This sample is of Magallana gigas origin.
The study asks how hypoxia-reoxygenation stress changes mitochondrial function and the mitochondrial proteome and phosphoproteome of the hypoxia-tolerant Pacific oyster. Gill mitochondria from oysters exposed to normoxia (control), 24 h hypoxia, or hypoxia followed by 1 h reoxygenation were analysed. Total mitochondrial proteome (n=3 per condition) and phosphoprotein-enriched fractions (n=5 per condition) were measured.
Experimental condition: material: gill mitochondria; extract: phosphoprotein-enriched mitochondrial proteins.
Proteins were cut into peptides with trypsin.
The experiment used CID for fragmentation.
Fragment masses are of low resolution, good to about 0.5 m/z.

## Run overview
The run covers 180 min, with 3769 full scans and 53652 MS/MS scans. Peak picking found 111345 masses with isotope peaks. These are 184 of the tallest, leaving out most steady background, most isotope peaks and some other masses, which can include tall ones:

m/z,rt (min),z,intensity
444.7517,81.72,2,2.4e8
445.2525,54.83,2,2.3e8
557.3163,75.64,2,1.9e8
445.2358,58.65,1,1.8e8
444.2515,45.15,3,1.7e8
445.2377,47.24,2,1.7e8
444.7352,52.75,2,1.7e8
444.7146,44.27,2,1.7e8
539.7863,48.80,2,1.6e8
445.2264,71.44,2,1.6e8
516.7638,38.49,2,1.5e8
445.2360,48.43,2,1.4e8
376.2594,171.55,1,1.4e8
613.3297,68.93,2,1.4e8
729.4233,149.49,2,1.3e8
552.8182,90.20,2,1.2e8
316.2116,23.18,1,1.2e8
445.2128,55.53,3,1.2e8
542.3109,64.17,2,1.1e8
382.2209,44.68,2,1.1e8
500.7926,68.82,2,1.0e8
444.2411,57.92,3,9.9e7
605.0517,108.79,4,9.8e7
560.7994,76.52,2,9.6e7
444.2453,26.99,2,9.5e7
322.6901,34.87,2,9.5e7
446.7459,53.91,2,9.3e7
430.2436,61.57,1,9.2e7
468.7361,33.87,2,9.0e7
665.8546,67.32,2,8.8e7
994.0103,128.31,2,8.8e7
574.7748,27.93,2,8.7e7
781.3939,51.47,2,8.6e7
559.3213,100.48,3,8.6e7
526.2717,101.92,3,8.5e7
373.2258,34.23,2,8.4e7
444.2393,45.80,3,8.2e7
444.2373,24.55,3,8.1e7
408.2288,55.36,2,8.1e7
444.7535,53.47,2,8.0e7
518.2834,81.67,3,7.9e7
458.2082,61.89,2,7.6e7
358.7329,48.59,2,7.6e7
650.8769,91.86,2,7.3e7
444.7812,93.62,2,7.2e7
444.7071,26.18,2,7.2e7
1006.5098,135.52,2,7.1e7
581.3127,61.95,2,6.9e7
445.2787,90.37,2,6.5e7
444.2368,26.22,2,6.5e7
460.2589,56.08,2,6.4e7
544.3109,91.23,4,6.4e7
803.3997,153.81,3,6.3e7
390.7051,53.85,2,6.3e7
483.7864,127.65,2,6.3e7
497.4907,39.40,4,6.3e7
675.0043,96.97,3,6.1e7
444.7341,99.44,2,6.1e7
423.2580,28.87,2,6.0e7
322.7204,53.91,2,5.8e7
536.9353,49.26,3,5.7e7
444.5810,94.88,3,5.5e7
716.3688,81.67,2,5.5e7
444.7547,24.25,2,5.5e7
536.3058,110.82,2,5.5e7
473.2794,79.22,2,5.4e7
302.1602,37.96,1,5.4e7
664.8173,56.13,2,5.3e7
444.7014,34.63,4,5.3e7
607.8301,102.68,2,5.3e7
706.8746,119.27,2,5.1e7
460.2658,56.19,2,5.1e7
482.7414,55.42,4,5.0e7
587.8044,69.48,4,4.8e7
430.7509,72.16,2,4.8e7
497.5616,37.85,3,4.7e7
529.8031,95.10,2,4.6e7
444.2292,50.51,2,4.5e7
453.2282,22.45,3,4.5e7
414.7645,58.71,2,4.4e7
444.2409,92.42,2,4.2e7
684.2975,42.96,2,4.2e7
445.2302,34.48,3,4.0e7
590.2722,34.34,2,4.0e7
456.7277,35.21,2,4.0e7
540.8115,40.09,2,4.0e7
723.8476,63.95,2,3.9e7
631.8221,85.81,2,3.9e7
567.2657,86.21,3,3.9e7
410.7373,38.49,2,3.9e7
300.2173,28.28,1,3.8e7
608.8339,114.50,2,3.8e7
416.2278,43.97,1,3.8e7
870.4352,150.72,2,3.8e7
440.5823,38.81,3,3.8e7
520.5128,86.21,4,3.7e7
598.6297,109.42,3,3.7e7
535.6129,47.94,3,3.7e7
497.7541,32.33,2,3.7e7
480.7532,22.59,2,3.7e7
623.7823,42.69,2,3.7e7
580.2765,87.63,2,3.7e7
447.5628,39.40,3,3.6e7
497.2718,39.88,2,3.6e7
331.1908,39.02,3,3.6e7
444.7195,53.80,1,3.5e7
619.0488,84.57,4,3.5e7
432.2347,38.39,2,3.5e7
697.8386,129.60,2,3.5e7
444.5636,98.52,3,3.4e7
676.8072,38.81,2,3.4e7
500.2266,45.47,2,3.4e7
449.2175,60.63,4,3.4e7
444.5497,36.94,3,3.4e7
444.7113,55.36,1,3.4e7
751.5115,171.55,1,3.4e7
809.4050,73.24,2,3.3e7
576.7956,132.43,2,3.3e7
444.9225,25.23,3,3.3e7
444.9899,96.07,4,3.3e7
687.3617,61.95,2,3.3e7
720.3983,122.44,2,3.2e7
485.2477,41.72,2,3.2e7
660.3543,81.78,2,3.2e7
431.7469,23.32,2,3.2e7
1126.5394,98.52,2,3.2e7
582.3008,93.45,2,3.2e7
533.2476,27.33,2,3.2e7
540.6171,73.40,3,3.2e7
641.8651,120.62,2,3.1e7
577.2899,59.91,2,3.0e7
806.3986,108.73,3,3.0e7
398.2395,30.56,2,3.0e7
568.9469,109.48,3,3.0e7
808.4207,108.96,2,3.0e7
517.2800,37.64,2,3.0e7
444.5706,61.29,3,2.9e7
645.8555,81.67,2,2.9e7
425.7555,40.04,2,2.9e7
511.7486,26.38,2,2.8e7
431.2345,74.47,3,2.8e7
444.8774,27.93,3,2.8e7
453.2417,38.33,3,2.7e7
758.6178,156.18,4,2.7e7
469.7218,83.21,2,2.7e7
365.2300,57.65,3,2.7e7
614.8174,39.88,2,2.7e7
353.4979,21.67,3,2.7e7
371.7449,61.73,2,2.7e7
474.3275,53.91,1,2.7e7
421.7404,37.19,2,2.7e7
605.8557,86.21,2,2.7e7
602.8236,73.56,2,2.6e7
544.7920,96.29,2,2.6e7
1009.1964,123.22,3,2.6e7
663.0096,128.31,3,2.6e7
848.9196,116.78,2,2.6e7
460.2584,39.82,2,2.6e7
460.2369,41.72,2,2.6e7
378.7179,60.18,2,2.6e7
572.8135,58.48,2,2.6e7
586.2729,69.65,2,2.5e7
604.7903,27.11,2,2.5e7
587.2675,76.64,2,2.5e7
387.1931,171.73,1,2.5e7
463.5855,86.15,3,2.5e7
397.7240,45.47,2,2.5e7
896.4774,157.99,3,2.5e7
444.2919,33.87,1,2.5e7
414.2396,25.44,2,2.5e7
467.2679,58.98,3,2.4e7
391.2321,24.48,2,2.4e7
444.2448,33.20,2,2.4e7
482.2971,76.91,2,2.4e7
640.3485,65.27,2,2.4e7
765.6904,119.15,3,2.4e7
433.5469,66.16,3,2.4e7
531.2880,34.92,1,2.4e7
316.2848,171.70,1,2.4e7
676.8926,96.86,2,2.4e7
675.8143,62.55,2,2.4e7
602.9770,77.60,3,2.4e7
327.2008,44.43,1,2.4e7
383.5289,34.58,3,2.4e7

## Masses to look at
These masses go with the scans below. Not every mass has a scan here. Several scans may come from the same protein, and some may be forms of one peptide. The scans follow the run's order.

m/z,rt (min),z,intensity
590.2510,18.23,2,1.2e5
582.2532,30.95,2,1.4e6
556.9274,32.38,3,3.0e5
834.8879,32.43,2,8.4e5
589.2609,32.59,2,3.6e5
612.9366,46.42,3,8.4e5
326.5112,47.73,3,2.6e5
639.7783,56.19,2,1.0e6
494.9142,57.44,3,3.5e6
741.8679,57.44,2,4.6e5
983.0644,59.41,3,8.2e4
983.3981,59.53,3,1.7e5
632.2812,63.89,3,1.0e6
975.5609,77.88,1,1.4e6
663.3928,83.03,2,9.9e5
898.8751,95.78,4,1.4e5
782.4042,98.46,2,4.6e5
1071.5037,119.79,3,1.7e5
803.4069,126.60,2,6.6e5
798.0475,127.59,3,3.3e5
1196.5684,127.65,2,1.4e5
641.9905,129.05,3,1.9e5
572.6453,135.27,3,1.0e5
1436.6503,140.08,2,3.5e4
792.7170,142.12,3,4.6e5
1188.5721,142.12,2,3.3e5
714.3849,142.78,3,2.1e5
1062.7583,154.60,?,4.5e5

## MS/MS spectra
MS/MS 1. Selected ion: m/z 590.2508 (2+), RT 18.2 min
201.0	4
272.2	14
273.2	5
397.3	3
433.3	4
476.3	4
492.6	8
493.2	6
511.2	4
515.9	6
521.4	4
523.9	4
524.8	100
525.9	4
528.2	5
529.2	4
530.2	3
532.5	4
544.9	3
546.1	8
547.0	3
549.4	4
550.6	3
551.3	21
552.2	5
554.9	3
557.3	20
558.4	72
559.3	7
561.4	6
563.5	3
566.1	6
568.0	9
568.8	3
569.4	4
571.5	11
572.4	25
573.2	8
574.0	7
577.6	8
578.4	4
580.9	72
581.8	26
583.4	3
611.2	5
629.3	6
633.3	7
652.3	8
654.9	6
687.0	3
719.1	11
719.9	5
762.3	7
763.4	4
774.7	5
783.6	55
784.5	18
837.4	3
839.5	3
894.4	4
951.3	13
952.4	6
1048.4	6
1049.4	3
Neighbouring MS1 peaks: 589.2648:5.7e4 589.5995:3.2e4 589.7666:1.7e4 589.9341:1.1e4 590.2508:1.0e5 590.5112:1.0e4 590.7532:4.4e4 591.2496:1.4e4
Fragment ions: y4 (551.3) | y5 +T (652.3) | y7 +GQ (837.4) | y8 +G (894.4) | y9 +G (951.3) | y10 +P (1048.4) | y10++ (524.8) | b6 (528.2) | b7 +T (629.3) | y6-H2O (762.3) | b6-NH3 (511.2) | b7-H2O (611.2) | a2 (201.0) | parent-H2O++ (580.9) | y4 M+1 (552.2) | y9 M+1 (952.4) | y10 M+1 (1049.4)
Leading candidate: MPGGGQTPM[+15.9949]C[+57.0215]K
Conf.: 0.99
From: Uncharacterized protein (A0A8W8LF34, Magallana gigas)

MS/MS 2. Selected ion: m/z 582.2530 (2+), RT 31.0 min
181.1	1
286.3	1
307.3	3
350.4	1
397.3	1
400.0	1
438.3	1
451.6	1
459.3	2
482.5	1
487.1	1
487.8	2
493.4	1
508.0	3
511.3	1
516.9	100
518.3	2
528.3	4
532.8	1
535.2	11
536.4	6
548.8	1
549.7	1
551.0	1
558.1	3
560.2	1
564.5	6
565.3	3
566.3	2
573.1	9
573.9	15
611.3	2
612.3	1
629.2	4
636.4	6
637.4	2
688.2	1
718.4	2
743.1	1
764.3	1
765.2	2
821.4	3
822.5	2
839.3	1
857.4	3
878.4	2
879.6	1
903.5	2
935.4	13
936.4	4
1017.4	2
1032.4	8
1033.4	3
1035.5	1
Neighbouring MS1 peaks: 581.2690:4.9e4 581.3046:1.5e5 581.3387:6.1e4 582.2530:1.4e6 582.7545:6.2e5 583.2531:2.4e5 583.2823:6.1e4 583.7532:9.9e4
Against scan 1, the neutral mass is about 16.00 Da lighter. Recurring here: scan 1's b6 and b7. Shifted by that mass: that scan's y4 to 535.2, y5 to 636.4, y7 to 821.4, y9 to 935.4, y10 to 1032.4.
Fragment ions: y2 +C[+57.0215]K (307.3) | y4 +PM (535.2) | y5 +T (636.4) | y7 +GQ (821.4) | y9 +GG (935.4) | y10 +P (1032.4) | y10++ (516.9) | b6 (528.3) | b7 +T (629.2) | b9 +PM (857.4) | b10 +C[+57.0215] (1017.4) | b7-H2O (611.3) | parent-H2O++ (573.1) | y5 M+1 (637.4) | y7 M+1 (822.5) | y9 M+1 (936.4) | y10 M+1 (1033.4)
Leading candidate: MPGGGQTPMC[+57.0215]K
Conf.: 0.99
From: Uncharacterized protein (A0A8W8LF34, Magallana gigas)

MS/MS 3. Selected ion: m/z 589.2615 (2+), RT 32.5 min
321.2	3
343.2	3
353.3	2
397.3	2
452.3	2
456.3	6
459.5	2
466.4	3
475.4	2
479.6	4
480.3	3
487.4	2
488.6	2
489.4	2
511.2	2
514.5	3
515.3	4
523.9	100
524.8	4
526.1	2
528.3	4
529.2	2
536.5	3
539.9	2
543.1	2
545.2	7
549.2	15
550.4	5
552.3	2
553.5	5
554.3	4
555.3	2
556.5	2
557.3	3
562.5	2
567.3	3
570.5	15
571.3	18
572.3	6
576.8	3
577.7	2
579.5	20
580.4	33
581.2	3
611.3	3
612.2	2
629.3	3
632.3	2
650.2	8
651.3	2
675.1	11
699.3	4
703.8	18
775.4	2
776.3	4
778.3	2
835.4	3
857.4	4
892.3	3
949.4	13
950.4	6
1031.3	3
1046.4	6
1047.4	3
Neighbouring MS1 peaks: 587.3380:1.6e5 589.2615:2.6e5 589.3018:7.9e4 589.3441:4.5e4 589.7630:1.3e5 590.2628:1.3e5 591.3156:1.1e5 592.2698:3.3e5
Relative to scan 2, the neutral mass is about 14.02 Da heavier. Recurring here: that scan's b6, b7 and b9. Moved by the same mass: that scan's b10 to 1031.3, y2 to 321.2, y4 to 549.2, y5 to 650.2, y7 to 835.4.
Fragment ions: y2 +C[+71.0371]K (321.2) | y3 +M (452.3) | y4 +P (549.2) | y5 +T (650.2) | y7 +GQ (835.4) | y8 +G (892.3) | y9 +G (949.4) | y10 +P (1046.4) | y10++ (523.9) | b4 (343.2) | b6 +GQ (528.3) | b7 +T (629.3) | b9 +PM (857.4) | b10 +C[+71.0371] (1031.3) | y5-H2O (632.3) | b6-NH3 (511.2) | b7-H2O (611.3) | parent-H2O++ (580.4) | y4 M+1 (550.4) | y5 M+1 (651.3) | y9 M+1 (950.4) | y10 M+1 (1047.4)
Leading candidate: MPGGGQTPMC[+71.0371]K
Conf.: 0.90
From: Uncharacterized protein (A0A8W8LF34, Magallana gigas)

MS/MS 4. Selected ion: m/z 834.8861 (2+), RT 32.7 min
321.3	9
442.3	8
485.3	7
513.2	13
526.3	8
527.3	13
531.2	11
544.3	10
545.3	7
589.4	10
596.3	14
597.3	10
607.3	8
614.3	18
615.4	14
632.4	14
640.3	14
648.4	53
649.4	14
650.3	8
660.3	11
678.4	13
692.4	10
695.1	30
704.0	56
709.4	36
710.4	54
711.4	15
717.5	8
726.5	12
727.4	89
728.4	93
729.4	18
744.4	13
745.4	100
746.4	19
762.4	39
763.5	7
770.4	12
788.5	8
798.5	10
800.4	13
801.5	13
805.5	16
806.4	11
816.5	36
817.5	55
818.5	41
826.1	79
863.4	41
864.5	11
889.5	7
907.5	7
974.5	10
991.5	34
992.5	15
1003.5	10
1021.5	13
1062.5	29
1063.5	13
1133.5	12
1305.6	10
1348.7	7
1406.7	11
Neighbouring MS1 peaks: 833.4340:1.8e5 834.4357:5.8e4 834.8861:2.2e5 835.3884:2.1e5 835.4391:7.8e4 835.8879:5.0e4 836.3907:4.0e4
Fragment ions: y3 +SSK (321.3) | y6 +PTE (648.4) | y7 +N (762.4) | y8 +T (863.4) | y9 +Q (991.5) | y10 +A (1062.5) | y11 +A (1133.5) | y13 +GD (1305.6) | y14 +T (1406.7) | y14++ (704.0) | b6 (607.3) | b7 +A (678.4) | b8 +Q (806.4) | b9 +T (907.5) | b10 +N (1021.5) | b13 +PTE (1348.7) | y7-H2O (744.4) | y7-NH3 (745.4) | y9-NH3 (974.5) | b6-H2O (589.4) | b7-H2O (660.3) | b8-H2O (788.5) | b9-H2O (889.5) | b10-H2O (1003.5) | parent-H2O++ (826.1) | y6 M+1 (649.4) | y7-NH3 M+1 (746.4) | y7 M+1 (763.5) | y8 M+1 (864.5) | y9 M+1 (992.5) | y10 M+1 (1063.5)
Leading candidate: VYTGDAAQTNPTESSK
Conf.: 0.99
From: Uncharacterized protein (A0A8W8N9C6, Magallana gigas)

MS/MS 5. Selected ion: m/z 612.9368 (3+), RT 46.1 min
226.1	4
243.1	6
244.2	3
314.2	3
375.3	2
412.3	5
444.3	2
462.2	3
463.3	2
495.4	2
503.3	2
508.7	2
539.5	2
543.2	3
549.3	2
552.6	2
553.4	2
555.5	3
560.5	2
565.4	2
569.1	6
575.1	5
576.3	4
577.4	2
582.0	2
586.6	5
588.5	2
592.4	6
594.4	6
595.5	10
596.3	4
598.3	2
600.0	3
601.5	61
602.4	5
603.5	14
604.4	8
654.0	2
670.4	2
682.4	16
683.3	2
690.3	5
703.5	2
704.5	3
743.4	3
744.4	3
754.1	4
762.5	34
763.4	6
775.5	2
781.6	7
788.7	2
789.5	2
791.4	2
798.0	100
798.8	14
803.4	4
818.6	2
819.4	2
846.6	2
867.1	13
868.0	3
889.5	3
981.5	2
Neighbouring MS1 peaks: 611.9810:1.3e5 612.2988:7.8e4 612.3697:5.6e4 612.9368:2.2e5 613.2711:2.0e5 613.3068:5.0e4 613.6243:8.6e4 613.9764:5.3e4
Fragment ions: no ion series assigned
Leading candidate: no peptide assigned

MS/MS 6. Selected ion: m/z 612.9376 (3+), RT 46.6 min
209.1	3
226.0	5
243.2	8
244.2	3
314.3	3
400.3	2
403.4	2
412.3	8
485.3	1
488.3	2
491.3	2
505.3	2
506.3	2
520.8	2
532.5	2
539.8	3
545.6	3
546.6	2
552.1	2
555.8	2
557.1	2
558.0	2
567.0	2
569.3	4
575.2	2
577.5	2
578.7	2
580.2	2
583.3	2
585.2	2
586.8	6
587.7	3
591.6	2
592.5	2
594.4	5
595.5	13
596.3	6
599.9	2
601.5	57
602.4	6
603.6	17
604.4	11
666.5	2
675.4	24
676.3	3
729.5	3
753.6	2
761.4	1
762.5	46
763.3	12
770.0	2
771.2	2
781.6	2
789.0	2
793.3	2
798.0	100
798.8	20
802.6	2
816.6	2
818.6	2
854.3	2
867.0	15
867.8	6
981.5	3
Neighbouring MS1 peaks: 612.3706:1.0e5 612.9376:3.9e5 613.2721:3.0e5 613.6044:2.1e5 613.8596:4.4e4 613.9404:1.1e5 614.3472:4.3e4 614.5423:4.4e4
Fragment ions: y10++ (603.6) | y12++ +GS (675.4) | y13++ +C[+71.0371] (762.5) | y14++ +A (798.0) | b2 +NQ (243.2) | b3 +A (314.3) | b4 +C[+71.0371] (488.3) | y3-NH3 (400.3)
Leading candidate: NQAC[+71.0371]GSDGLDC[+57.0215]LDNKR
Conf.: 0.90
From: Uncharacterized protein (A0A8W8N9C6, Magallana gigas)

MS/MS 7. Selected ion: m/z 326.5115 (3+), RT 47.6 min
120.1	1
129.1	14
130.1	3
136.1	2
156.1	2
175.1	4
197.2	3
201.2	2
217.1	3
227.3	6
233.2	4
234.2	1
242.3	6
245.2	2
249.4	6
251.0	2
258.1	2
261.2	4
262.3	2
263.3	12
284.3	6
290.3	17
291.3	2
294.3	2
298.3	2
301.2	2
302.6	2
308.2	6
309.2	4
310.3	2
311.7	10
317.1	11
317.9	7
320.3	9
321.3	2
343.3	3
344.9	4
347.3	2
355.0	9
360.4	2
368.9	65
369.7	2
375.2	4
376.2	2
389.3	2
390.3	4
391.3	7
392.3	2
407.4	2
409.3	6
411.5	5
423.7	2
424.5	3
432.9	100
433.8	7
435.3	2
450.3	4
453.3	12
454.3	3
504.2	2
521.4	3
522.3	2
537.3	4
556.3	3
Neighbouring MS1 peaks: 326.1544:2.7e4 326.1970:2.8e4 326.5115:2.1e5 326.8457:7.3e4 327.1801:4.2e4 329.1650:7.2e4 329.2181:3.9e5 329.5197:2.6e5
Fragment ions: y1 +R (175.1) | y2 +D (290.3) | y3 +Y (453.3) | y4++ +W (320.3) | y5++ +P (368.9) | y6++ +K (432.9) | b2 +LK (242.3) | b4++ +PW (263.3) | y3 M+1 (454.3)
Leading candidate: LKPWYDR
Conf.: 0.99
From: Prostaglandin E synthase 2 (A0A8W8LIQ4, Magallana gigas)

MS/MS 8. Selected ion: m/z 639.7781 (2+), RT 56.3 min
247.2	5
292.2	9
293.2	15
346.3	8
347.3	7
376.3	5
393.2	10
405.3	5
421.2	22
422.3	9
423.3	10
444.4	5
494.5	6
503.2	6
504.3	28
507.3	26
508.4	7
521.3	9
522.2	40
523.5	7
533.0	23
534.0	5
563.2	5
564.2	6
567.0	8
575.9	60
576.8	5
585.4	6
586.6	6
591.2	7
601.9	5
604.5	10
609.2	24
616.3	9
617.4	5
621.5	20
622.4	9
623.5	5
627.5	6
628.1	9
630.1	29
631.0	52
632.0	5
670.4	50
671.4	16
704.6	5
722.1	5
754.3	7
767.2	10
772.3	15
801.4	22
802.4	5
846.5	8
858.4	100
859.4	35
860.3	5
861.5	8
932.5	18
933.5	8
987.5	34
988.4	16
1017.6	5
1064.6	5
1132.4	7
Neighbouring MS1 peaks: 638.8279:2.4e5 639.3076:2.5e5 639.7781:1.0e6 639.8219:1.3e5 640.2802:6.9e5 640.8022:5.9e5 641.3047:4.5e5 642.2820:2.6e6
Fragment ions: y3 +TVK (347.3) | y4 +C[+57.0215] (507.3) | y5 +Y (670.4) | y6 +M (801.4) | y7 +G (858.4) | y8 +E (987.5) | y9++ +Y (575.9) | y10++ +G (604.5) | b3 +AGY (292.2) | b4 +E (421.2) | b6 +GM (609.2) | b7 +Y (772.3) | b8 +C[+57.0215] (932.5) | b6-H2O (591.2) | b7-H2O (754.3) | a4 (393.2) | parent-H2O++ (631.0) | y4 M+1 (508.4) | y5 M+1 (671.4) | y6 M+1 (802.4) | y7 M+1 (859.4) | b8 M+1 (933.5) | y8 M+1 (988.4)
Leading candidate: AGYEGMYC[+57.0215]TVK
Conf.: 0.99
From: Uncharacterized protein (A0A8W8N9C6, Magallana gigas)

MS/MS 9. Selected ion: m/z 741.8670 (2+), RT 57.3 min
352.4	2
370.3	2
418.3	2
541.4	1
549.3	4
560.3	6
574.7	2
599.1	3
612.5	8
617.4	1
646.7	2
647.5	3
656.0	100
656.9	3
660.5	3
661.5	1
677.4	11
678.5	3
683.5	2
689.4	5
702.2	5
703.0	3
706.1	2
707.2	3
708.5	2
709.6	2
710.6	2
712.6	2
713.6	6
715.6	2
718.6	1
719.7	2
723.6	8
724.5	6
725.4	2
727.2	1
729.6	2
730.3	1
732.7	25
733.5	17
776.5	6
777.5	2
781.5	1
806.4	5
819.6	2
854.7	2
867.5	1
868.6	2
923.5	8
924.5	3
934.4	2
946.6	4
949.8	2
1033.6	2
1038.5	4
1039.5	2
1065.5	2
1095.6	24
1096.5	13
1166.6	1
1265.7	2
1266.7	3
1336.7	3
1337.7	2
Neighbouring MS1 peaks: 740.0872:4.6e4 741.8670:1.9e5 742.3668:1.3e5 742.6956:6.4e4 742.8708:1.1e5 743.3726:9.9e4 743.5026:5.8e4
Fragment ions: y4 (418.3) | y5 +M (549.3) | y6 +Q (677.4) | y7 +V (776.5) | y8 +F (923.5) | y9 +D (1038.5) | y10 +G (1095.6) | y11++ +K (612.5) | y12++ +S (656.0) | y13++ +D (713.6) | b6 (560.3) | b7 +F (707.2) | b8 +V (806.4) | b9 +Q (934.4) | b10 +M (1065.5) | b12 +TV (1265.7) | b13 +A (1336.7) | b4-H2O (370.3) | b7-H2O (689.4) | parent-H2O++ (732.7) | y6 M+1 (678.5) | y7 M+1 (777.5) | y8 M+1 (924.5) | y9 M+1 (1039.5) | y10 M+1 (1096.5) | b13 M+1 (1337.7)
Leading candidate: GDSKGDFVQMTVAK
Conf.: 0.99
From: Uncharacterized protein (A0A8W8LF34, Magallana gigas)

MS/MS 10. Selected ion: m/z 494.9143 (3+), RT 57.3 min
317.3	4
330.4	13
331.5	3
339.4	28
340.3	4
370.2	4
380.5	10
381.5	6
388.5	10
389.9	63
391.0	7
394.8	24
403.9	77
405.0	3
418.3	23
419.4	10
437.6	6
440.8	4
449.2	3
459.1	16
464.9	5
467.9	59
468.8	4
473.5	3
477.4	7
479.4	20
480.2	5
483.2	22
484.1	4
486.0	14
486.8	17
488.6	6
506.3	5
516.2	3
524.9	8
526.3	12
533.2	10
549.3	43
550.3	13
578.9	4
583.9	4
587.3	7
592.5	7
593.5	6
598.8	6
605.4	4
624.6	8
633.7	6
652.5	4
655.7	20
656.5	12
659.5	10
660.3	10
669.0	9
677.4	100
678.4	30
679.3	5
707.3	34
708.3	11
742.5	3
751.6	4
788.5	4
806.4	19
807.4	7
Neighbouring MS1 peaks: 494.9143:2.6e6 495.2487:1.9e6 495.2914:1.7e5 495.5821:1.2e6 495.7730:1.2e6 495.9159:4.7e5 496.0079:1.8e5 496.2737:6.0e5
The same neutral mass as scan 9, in a different charge state and at about the same time. Shared peaks include scan 9's b7, b8, y4, y5, y6 and y12++.
Fragment ions: y3 +VAK (317.3) | y4 +T (418.3) | y5 +M (549.3) | y6 +Q (677.4) | y6++ (339.4) | y12++ (655.7) | b7 (707.3) | b8 +V (806.4) | b8++ (403.9) | b9++ +Q (467.9) | b10++ +M (533.2) | b13++ +TVA (669.0) | b4-H2O (370.2) | b8-H2O++ (394.8) | y5 M+1 (550.3) | y6 M+1 (678.4) | b7 M+1 (708.3) | b8 M+1 (807.4)
Leading candidate: GDSKGDFVQMTVAK
Conf.: 0.99
From: Uncharacterized protein (A0A8W8LF34, Magallana gigas)

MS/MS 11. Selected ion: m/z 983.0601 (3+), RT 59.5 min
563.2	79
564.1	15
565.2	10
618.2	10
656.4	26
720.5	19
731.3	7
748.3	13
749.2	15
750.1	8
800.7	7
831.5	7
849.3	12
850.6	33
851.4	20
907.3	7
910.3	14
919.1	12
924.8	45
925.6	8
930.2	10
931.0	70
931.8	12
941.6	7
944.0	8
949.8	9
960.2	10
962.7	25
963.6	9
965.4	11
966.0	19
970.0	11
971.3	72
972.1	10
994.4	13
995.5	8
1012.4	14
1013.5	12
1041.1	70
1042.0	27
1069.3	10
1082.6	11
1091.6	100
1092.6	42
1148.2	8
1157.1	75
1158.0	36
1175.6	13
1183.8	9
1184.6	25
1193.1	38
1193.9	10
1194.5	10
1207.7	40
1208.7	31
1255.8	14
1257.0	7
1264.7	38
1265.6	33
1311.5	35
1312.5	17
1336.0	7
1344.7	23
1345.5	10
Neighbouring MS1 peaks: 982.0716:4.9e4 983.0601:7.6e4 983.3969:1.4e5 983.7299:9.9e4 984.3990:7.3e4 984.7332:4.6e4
Fragment ions: y4 (563.2) | y8 (994.4) | y11 +PGY (1311.5) | y11++ (656.4) | y12++ +K (720.5) | y13++ +C[+57.0215] (800.7) | y14++ +T (850.6) | y15++ +C[+57.0215] (931.0) | y17++ +GY (1041.1) | y18++ +T (1091.6) | y19++ +M (1157.1) | y20++ +T (1207.7) | y21++ +N (1264.7) | y22++ +C[+57.0215] (1344.7) | b21++ (1193.1) | b6-NH3 (618.2) | b7-H2O (748.3) | b7-NH3 (749.2) | b8-H2O (849.3) | b10-H2O (1069.3) | y4 M+1 (564.1) | b7-NH3 M+1 (750.1) | y8 M+1 (995.5) | y11 M+1 (1312.5)
Leading candidate: TGTC[+57.0215]NTMTGYC[+57.0215]TC[+57.0215]KPGYSQTDPMC[+57.0215]R
Conf.: 0.99
From: Uncharacterized protein (A0A8W8N9C6, Magallana gigas)

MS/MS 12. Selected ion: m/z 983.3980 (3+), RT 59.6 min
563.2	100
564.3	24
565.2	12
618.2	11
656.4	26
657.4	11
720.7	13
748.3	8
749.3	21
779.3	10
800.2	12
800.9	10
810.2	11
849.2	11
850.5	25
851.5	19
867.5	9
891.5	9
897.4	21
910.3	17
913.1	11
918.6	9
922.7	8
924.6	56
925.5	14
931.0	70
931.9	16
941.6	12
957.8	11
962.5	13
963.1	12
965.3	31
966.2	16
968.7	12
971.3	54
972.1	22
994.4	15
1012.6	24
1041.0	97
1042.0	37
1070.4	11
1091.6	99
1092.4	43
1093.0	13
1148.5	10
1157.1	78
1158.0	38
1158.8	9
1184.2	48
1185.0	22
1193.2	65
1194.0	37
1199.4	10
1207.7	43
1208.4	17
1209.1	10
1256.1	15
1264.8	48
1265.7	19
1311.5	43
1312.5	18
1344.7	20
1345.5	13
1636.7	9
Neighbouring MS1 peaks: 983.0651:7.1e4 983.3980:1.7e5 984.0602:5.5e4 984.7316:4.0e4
Fragment ions: y4 (563.2) | y6 +TD (779.3) | y8 +SQ (994.4) | y11 +PGY (1311.5) | y11++ (656.4) | y12++ +K (720.7) | y15++ +C[+57.0215]TC[+57.0215] (931.0) | y17++ +GY (1041.0) | y18++ +T (1091.6) | y19++ +M (1157.1) | y20++ +T (1207.7) | y21++ +N (1264.8) | y22++ +C[+57.0215] (1344.7) | b14 (1636.7) | b21++ (1193.2) | b6-NH3 (618.2) | b7-H2O (748.3) | b7-NH3 (749.3) | b10-NH3 (1070.4) | b21-H2O++ (1184.2) | b15++ or b8 (867.5) | y4 M+1 (564.3) | y11 M+1 (1312.5)
Leading candidate: TGTC[+57.0215]NTMTGYC[+57.0215]TC[+57.0215]KPGYSQTDPMC[+57.0215]R via the M+1 peak
Conf.: 0.85
Competing matches: other (0.15)
From: Uncharacterized protein (A0A8W8N9C6, Magallana gigas)

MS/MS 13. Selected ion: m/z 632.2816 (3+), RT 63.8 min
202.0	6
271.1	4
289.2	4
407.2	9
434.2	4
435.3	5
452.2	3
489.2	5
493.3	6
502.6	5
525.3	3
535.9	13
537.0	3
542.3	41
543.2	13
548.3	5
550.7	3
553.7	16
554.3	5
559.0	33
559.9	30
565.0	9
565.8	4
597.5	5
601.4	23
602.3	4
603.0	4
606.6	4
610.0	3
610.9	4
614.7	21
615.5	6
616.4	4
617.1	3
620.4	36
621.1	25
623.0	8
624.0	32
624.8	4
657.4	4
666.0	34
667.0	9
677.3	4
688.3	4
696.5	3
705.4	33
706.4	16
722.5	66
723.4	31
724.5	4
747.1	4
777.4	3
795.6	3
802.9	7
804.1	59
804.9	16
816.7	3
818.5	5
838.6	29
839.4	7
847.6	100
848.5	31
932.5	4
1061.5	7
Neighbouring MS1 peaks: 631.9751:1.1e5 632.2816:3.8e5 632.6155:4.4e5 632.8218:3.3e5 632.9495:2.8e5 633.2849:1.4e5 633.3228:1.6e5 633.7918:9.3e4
Fragment ions: y9++ (493.3) | y10++ +D (550.7) | y11++ +T (601.4) | y12++ +E (666.0) | y13++ +L (722.5) | y14++ +Y (804.1) | y15++ +S (847.6) | b2 +SN (202.0) | b3 +S (289.2) | b4 +Y (452.2) | b11++ (620.4) | y15-H2O++ (838.6) | b3-H2O (271.1) | b4-H2O (434.2) | b5-NH3 (548.3) | b6-NH3 (677.3) | b7-H2O (777.4)
Leading candidate: SNSYLETDIDTAHKN[+0.9840]GE
Conf.: 0.90
From: Uncharacterized protein (A0A8W8N9C6, Magallana gigas)

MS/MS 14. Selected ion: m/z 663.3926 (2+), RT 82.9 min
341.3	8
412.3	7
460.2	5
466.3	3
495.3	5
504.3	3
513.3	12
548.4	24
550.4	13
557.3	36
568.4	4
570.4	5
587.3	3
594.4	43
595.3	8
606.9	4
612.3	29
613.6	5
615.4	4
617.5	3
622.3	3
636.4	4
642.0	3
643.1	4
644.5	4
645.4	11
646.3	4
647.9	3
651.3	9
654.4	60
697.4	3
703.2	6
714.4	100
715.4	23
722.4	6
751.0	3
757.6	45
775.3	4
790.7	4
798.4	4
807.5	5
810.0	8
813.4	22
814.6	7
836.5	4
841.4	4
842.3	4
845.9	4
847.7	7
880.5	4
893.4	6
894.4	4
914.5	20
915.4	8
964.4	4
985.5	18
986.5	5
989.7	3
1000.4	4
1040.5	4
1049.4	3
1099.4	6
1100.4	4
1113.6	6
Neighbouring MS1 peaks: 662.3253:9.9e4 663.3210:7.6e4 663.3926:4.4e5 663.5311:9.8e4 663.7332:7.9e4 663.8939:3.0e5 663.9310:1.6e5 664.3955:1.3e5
Fragment ions: y4 (504.3) | y5 +L (617.5) | y6 +P (714.4) | y7 +V (813.4) | y8 +T (914.5) | y9 +A (985.5) | y10 +Q (1113.6) | y10++ (557.3) | b3 +VIQ (341.3) | b4 +A (412.3) | b5 +T (513.3) | b6 +V (612.3) | y6-NH3 (697.4) | y10-H2O++ (548.4) | b5-H2O (495.3) | b6-H2O (594.4) | parent-H2O++ (654.4) | y6 M+1 (715.4) | y7 M+1 (814.6) | y8 M+1 (915.4) | y9 M+1 (986.5)
Leading candidate: VIQATVPLSELR
Conf.: 0.99
From: Tr-type G domain-containing protein (A0A8W8HV10, Magallana gigas)

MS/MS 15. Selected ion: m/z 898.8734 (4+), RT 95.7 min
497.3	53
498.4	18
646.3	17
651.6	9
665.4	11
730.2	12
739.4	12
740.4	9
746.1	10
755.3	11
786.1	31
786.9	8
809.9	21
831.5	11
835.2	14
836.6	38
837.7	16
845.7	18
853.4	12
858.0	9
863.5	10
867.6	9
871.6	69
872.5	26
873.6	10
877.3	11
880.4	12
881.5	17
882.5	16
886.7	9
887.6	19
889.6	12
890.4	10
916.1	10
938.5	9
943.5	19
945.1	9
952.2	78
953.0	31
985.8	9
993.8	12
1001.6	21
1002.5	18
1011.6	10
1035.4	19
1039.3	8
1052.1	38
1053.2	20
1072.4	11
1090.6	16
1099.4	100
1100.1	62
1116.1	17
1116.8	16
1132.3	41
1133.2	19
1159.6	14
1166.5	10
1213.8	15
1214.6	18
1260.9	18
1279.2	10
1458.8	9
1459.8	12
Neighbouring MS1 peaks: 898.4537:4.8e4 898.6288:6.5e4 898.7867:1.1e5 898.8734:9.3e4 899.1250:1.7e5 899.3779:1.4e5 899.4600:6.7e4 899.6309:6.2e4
Fragment ions: y5 (646.3) | y13++ (786.1) | y14++ +T (836.6) | y15++ +A (871.6) | y16++ +C[+57.0215] (952.2) | y17++ +V (1001.6) | y18++ +T (1052.1) | y19++ +C[+57.0215] (1132.3) | y19+++ (755.3) | y20++ +Y (1213.8) | y21++ +M (1279.2) | y28+++ (1116.1) | b9 (1035.4) | b10 +M (1166.5) | b11++ +Y (665.4) | b17++ (1011.6)
Leading candidate: FVYGHDGMQMYC[+57.0215]TVC[+57.0215]ATGMYDKESNPEC[+57.0215]IK via the M+1 peak
Conf.: 0.50
Competing matches: FVYGHDGMQMYC[+57.0215]TVC[+57.0215]ATGMYDKESN[+0.9840]PEC[+57.0215]IK (0.30); other (0.20)
A deamidated peptide is hard to tell from a heavier isotope of the unmodified one.
From: Uncharacterized protein (A0A8W8LF34, Magallana gigas), if the peptide is right

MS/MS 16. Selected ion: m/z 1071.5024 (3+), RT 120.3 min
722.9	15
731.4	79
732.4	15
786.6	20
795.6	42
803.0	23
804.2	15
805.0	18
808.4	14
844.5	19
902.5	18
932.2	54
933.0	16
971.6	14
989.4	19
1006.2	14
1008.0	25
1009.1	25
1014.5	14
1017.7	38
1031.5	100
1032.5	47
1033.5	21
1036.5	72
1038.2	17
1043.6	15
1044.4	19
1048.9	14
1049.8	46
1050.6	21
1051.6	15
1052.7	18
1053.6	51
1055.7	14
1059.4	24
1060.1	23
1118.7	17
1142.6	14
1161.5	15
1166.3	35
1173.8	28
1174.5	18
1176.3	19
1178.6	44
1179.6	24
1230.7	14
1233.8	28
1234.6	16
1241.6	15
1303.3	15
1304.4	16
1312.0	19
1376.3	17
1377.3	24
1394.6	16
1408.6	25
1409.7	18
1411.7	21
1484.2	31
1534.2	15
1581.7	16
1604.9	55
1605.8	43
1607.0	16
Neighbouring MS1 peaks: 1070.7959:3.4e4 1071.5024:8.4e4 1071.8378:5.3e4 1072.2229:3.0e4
Fragment ions: y9 (1031.5) | y10 +F (1178.6) | y12 +TE (1408.6) | y14 +PV (1604.9) | y14++ (803.0) | y18++ (1008.0) | y25++ (1376.3) | y27++ +SE (1484.2) | b17++ (902.5) | b19++ +TE (1017.7) | y9-NH3 (1014.5) | y9 M+1 (1032.5) | y10 M+1 (1179.6) | y12 M+1 (1409.7) | y14 M+1 (1605.8)
Leading candidate: FPSENTADDGYHTTAPVTEFPEQNIFGVK via the M+1 peak
Conf.: 0.90
From: Sulfatase-modifying factor enzyme-like domain-containing protein (A0A8W8LWU4, Magallana gigas)

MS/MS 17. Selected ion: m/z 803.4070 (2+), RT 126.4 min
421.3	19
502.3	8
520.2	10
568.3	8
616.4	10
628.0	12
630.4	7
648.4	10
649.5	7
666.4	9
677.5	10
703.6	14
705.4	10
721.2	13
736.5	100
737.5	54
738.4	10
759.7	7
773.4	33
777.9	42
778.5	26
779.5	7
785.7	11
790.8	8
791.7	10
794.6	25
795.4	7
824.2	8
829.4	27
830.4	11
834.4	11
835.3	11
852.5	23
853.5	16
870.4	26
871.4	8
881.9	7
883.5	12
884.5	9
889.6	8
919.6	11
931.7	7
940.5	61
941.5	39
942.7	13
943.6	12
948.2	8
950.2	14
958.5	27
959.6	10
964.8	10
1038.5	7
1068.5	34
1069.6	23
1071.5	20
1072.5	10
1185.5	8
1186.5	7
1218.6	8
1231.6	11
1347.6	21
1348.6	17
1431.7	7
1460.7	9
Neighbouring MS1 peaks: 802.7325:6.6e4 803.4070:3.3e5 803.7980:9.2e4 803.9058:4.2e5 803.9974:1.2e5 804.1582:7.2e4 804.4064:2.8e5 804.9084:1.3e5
Fragment ions: y3 +FVR (421.3) | y4 +F (568.3) | y6 +PA (736.5) | y7 +F (883.5) | y8 +G (940.5) | y9 +Q (1068.5) | y10 +Y (1231.6) | y10++ (616.4) | y12++ +SS (703.6) | b6 (666.4) | b8 +GF (870.4) | b10 +PA (1038.5) | b11 +F (1185.5) | b13 +FV (1431.7) | b5-H2O (520.2) | b6-H2O (648.4) | b7-H2O (705.4) | parent-H2O++ (794.6) | y6 M+1 (737.5) | b8 M+1 (871.4) | y8 M+1 (941.5) | y9 M+1 (1069.6) | b11 M+1 (1186.5)
Leading candidate: SLSSYQGFPAFFVR
Conf.: 0.99
From: Uncharacterized protein (A0A8W8N9C6, Magallana gigas)

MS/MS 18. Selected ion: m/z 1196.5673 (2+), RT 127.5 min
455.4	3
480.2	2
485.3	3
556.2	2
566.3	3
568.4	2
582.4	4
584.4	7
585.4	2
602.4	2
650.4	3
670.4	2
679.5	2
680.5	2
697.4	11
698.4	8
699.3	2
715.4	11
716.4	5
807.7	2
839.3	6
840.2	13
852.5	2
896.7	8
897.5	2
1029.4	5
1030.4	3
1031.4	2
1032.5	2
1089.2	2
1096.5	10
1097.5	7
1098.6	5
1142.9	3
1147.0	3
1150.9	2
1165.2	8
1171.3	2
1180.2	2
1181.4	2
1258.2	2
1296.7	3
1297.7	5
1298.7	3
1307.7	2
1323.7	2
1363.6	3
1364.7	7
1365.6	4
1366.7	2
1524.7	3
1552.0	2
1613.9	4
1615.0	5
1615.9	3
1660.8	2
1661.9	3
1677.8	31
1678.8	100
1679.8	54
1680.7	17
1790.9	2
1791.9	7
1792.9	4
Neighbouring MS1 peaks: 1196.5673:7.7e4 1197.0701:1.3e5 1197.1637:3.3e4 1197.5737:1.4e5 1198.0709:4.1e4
Fragment ions: y3 +FWK (480.2) | y5 +GL (650.4) | y7 +SD (852.5) | y9 +PM[+15.9949] (1096.5) | y12 +GPL (1363.6) | y15 +PGC[+57.0215] (1677.8) | y15++ (839.3) | y16 +I (1790.9) | b7 (602.4) | b8 +I (715.4) | b11 +PGC[+57.0215] (1029.4) | b14 +GPL (1296.7) | b6-H2O (485.3) | b7-H2O (584.4) | b8-H2O (697.4) | b7-H2O M+1 (585.4) | b8 M+1 (716.4) | b11 M+1 (1030.4) | y9 M+1 (1097.5)
Leading candidate: ESATGGVIPGC[+57.0215]GPLPM[+15.9949]SDGLFWK
Conf.: 0.90
From: Uncharacterized protein (A0A8W8LF34, Magallana gigas)

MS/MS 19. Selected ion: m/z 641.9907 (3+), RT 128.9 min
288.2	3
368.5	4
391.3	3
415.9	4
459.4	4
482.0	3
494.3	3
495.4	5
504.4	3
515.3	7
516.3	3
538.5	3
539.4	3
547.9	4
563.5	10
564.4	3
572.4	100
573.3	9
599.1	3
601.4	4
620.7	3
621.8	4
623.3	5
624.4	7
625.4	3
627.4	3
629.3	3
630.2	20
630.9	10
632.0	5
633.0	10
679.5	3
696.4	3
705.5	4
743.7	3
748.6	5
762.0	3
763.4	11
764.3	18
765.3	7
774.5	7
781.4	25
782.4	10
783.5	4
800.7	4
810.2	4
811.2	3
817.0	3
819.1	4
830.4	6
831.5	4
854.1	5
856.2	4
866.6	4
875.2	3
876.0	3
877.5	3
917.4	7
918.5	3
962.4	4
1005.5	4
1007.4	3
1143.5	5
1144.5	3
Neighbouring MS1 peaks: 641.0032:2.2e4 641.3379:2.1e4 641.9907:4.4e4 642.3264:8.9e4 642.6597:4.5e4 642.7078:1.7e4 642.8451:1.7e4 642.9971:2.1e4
Fragment ions: y2 +LR (288.2) | y4 +NL (515.3) | y6 +WE (830.4) | y7 +S (917.4) | y7++ (459.4) | y9 +PE (1143.5) | y9++ (572.4) | y10++ +V (621.8) | y13++ +KDF (817.0) | b6 (781.4) | b8 +PE (1007.4) | y5-NH3 (627.4) | y9-H2O++ (563.5) | b6-H2O (763.4) | b6-NH3 (764.3) | y4 M+1 (516.3) | b6-NH3 M+1 (765.3) | b6 M+1 (782.4) | y6 M+1 (831.5) | y7 M+1 (918.5) | y9 M+1 (1144.5)
Leading candidate: QYKDFVPESWENLLR
Conf.: 0.99
From: OTU domain-containing protein 5-A (CGI_10005205, K1QDW3, Magallana gigas)

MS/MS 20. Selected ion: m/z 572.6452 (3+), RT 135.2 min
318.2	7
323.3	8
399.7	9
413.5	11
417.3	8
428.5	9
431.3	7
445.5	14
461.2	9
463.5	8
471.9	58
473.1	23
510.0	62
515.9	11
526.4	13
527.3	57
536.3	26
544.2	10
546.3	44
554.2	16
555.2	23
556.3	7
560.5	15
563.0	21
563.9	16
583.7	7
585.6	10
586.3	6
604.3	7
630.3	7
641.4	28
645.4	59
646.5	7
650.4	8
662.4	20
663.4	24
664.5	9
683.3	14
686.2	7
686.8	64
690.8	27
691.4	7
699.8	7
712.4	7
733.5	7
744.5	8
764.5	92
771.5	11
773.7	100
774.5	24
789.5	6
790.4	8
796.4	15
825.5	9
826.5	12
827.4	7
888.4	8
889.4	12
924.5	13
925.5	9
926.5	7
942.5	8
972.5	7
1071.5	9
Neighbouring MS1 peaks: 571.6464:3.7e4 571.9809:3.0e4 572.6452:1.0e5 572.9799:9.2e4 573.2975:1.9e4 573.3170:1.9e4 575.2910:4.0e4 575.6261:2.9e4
Fragment ions: y8 (942.5) | y8++ (471.9) | y9++ +K (536.3) | y12++ +C[+57.0215]EQ (744.5) | b6 (774.5) | b7 +N (888.4) | b8++ +G (473.1) | b10++ +II (586.3) | y5-NH3 (641.4) | y6 or b13++ (771.5)
Leading candidate: LDC[+57.0215]EQKNGIIRITR
Conf.: 0.95
From: Uncharacterized protein (A0A8W8K0K9, Magallana gigas)

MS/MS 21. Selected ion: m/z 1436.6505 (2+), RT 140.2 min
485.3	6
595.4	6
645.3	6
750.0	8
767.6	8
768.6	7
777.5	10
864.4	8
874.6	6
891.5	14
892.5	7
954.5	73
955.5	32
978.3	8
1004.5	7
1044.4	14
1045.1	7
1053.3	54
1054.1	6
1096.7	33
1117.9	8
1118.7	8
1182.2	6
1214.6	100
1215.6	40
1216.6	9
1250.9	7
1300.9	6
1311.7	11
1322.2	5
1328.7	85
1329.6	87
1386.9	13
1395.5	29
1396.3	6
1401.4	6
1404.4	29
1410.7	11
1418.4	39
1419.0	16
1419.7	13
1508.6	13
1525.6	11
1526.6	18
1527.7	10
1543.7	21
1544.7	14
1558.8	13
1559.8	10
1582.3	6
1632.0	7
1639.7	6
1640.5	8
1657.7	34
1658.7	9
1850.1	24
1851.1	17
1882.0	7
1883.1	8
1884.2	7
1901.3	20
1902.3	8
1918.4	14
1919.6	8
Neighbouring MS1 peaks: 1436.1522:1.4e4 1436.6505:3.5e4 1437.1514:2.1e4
Fragment ions: y5 (595.4) | y8 +PDF (954.5) | y10 +PY (1214.6) | y11 +N (1328.7) | y13 +MV (1558.8) | y16 +GSM[+15.9949] (1850.1) | y19++ +PGT (1053.3) | y20++ +S (1096.7) | b7 (767.6) | b8 +P (864.4) | b15 (1543.7) | b16 +N (1657.7) | y11-NH3 (1311.7) | y12-NH3 (1410.7) | b10-H2O (1004.5) | b15-H2O (1525.6) | b15-NH3 (1526.6) | b16-H2O (1639.7) | y8 M+1 (955.5) | y10 M+1 (1215.6) | y11 M+1 (1329.6) | b15-NH3 M+1 (1527.7) | b15 M+1 (1544.7) | y13 M+1 (1559.8) | b16 M+1 (1658.7) | y16 M+1 (1851.1)
Leading candidate: QTTDSFSPGTGSM[+15.9949]MVNPYPDFFTSLK via the M+1 peak
Conf.: 0.85
Competing matches: other (0.15)
From: Uncharacterized protein (A0A8W8N9C6, Magallana gigas)

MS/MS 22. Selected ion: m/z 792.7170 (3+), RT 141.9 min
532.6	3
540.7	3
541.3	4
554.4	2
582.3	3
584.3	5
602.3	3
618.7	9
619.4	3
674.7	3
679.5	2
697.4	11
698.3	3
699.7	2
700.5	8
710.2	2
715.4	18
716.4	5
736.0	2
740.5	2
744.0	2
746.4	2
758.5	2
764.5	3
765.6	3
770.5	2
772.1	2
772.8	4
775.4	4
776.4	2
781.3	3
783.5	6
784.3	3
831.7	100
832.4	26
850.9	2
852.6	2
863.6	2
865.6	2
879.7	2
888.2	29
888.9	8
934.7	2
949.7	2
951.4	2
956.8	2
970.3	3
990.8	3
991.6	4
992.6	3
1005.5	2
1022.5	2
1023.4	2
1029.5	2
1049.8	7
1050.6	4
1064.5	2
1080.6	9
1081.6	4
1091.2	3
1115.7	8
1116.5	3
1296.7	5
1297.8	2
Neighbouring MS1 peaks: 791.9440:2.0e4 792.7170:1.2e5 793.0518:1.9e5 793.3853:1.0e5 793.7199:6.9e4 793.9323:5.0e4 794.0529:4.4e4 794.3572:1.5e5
Against scan 18, the neutral mass is about 15.99 Da lighter. Recurring here: that scan's b7, b8, b11 and b14. Moved by the same mass, divided by the ion's charge: that scan's y9 to 1080.6, y15++ to 831.7.
Fragment ions: y6 (765.6) | y9 +PMS (1080.6) | y15++ (831.7) | y16++ +I (888.2) | b7 (602.3) | b8 +I (715.4) | b11 +PGC[+57.0215] (1029.5) | b14 +GPL (1296.7) | b7-H2O (584.3) | b15++ or b8-H2O (697.4) | b8 M+1 (716.4) | y9 M+1 (1081.6) | b14 M+1 (1297.8)
Leading candidate: ESATGGVIPGC[+57.0215]GPLPMSDGLFWK
Conf.: 0.90
From: Uncharacterized protein (A0A8W8LF34, Magallana gigas)

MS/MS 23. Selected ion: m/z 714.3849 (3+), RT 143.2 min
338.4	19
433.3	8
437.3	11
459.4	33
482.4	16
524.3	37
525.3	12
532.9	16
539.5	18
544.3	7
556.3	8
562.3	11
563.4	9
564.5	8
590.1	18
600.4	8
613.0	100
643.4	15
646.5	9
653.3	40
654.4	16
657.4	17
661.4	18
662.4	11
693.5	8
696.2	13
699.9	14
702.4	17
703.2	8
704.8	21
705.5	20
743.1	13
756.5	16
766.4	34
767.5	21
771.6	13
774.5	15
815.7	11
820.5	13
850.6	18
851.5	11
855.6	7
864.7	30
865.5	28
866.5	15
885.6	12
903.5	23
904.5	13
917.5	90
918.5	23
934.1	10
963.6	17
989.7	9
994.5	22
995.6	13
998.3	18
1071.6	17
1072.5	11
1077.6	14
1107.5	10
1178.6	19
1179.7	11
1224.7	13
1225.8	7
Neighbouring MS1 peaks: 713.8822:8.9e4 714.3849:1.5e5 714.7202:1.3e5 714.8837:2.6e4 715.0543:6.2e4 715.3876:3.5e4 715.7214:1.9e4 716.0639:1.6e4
Fragment ions: y5 (600.4) | y6 +G (657.4) | y7 +Y (820.5) | y8 +P (917.5) | y8++ (459.4) | y9++ +F (532.9) | y10 +N (1178.6) | y10++ (590.1) | y11++ +I (646.5) | b7 (850.6) | b8 +I (963.6) | b8++ (482.4) | b9 +N (1077.6) | b9++ (539.5) | b10 +F (1224.7) | b10++ (613.0) | b11++ +P (661.4) | b12++ +Y (743.1) | b13++ +G (771.6) | b16++ +PDL (934.1) | b17++ +Q (998.3) | b7 M+1 (851.5) | y8 M+1 (918.5) | y10 M+1 (1179.7) | b10 M+1 (1225.8)
Leading candidate: LHIEPFLINFPYGPDLQK
Conf.: 0.99
From: Tr-type G domain-containing protein (A0A8W8HV10, Magallana gigas)

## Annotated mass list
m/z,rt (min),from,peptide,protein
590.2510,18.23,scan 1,MPGGGQTPM[+15.9949]C[+57.0215]K,Uncharacterized protein (A0A8W8LF34)
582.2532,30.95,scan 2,MPGGGQTPMC[+57.0215]K,Uncharacterized protein (A0A8W8LF34)
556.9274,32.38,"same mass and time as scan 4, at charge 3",VYTGDAAQTNPTESSK,Uncharacterized protein (A0A8W8N9C6)
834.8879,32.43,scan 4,VYTGDAAQTNPTESSK,Uncharacterized protein (A0A8W8N9C6)
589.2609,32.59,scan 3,MPGGGQTPMC[+71.0371]K,Uncharacterized protein (A0A8W8LF34)
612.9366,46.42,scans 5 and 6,NQAC[+71.0371]GSDGLDC[+57.0215]LDNKR,Uncharacterized protein (A0A8W8N9C6)
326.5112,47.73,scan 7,LKPWYDR,Prostaglandin E synthase 2 (A0A8W8LIQ4)
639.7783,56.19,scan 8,AGYEGMYC[+57.0215]TVK,Uncharacterized protein (A0A8W8N9C6)
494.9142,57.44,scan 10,GDSKGDFVQMTVAK,Uncharacterized protein (A0A8W8LF34)
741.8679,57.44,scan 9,GDSKGDFVQMTVAK,Uncharacterized protein (A0A8W8LF34)
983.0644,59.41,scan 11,TGTC[+57.0215]NTMTGYC[+57.0215]TC[+57.0215]KPGYSQTDPMC[+57.0215]R,Uncharacterized protein (A0A8W8N9C6)
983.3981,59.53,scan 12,TGTC[+57.0215]NTMTGYC[+57.0215]TC[+57.0215]KPGYSQTDPMC[+57.0215]R via the M+1 peak,Uncharacterized protein (A0A8W8N9C6)
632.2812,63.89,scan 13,SNSYLETDIDTAHKN[+0.9840]GE,Uncharacterized protein (A0A8W8N9C6)
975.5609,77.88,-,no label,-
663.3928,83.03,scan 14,VIQATVPLSELR,Tr-type G domain-containing protein (A0A8W8HV10)
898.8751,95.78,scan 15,FVYGHDGMQMYC[+57.0215]TVC[+57.0215]ATGMYDKESNPEC[+57.0215]IK via the M+1 peak (uncertain),"Uncharacterized protein (A0A8W8LF34), if the peptide is right"
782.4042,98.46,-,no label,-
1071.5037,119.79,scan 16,FPSENTADDGYHTTAPVTEFPEQNIFGVK via the M+1 peak,Sulfatase-modifying factor enzyme-like domain-containing protein (A0A8W8LWU4)
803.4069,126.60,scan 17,SLSSYQGFPAFFVR,Uncharacterized protein (A0A8W8N9C6)
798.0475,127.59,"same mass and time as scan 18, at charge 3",ESATGGVIPGC[+57.0215]GPLPM[+15.9949]SDGLFWK,Uncharacterized protein (A0A8W8LF34)
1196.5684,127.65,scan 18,ESATGGVIPGC[+57.0215]GPLPM[+15.9949]SDGLFWK,Uncharacterized protein (A0A8W8LF34)
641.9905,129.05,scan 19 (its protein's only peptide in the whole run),QYKDFVPESWENLLR,OTU domain-containing protein 5-A (K1QDW3) (rests on one peptide)
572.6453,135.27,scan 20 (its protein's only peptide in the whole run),LDC[+57.0215]EQKNGIIRITR,Uncharacterized protein (A0A8W8K0K9) (rests on one peptide)
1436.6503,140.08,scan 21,QTTDSFSPGTGSM[+15.9949]MVNPYPDFFTSLK via the M+1 peak,Uncharacterized protein (A0A8W8N9C6)
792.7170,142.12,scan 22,ESATGGVIPGC[+57.0215]GPLPMSDGLFWK,Uncharacterized protein (A0A8W8LF34)
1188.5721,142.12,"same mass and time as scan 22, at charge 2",ESATGGVIPGC[+57.0215]GPLPMSDGLFWK,Uncharacterized protein (A0A8W8LF34)
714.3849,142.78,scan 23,LHIEPFLINFPYGPDLQK,Tr-type G domain-containing protein (A0A8W8HV10)
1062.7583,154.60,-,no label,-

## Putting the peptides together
- Scans 1, 2, 3, 9, 10, 18 and 22: 3 peptides of Uncharacterized protein (A0A8W8LF34, Magallana gigas). These scans cover residues 84-117 and 240-253 of its 259 residues. Scan 15 may belong here too.
- Scans 4, 6, 8, 11, 12, 13, 17 and 21: 7 peptides of Uncharacterized protein (A0A8W8N9C6, Magallana gigas). These scans cover residues 379-394, 435-448, 450-475, 635-659, 740-750, 852-867 and 958-974 of its 974 residues.
- Scans 14 and 23: 2 peptides of Tr-type G domain-containing protein (A0A8W8HV10, Magallana gigas). These scans cover residues 186-203 and 711-722 of its 774 residues.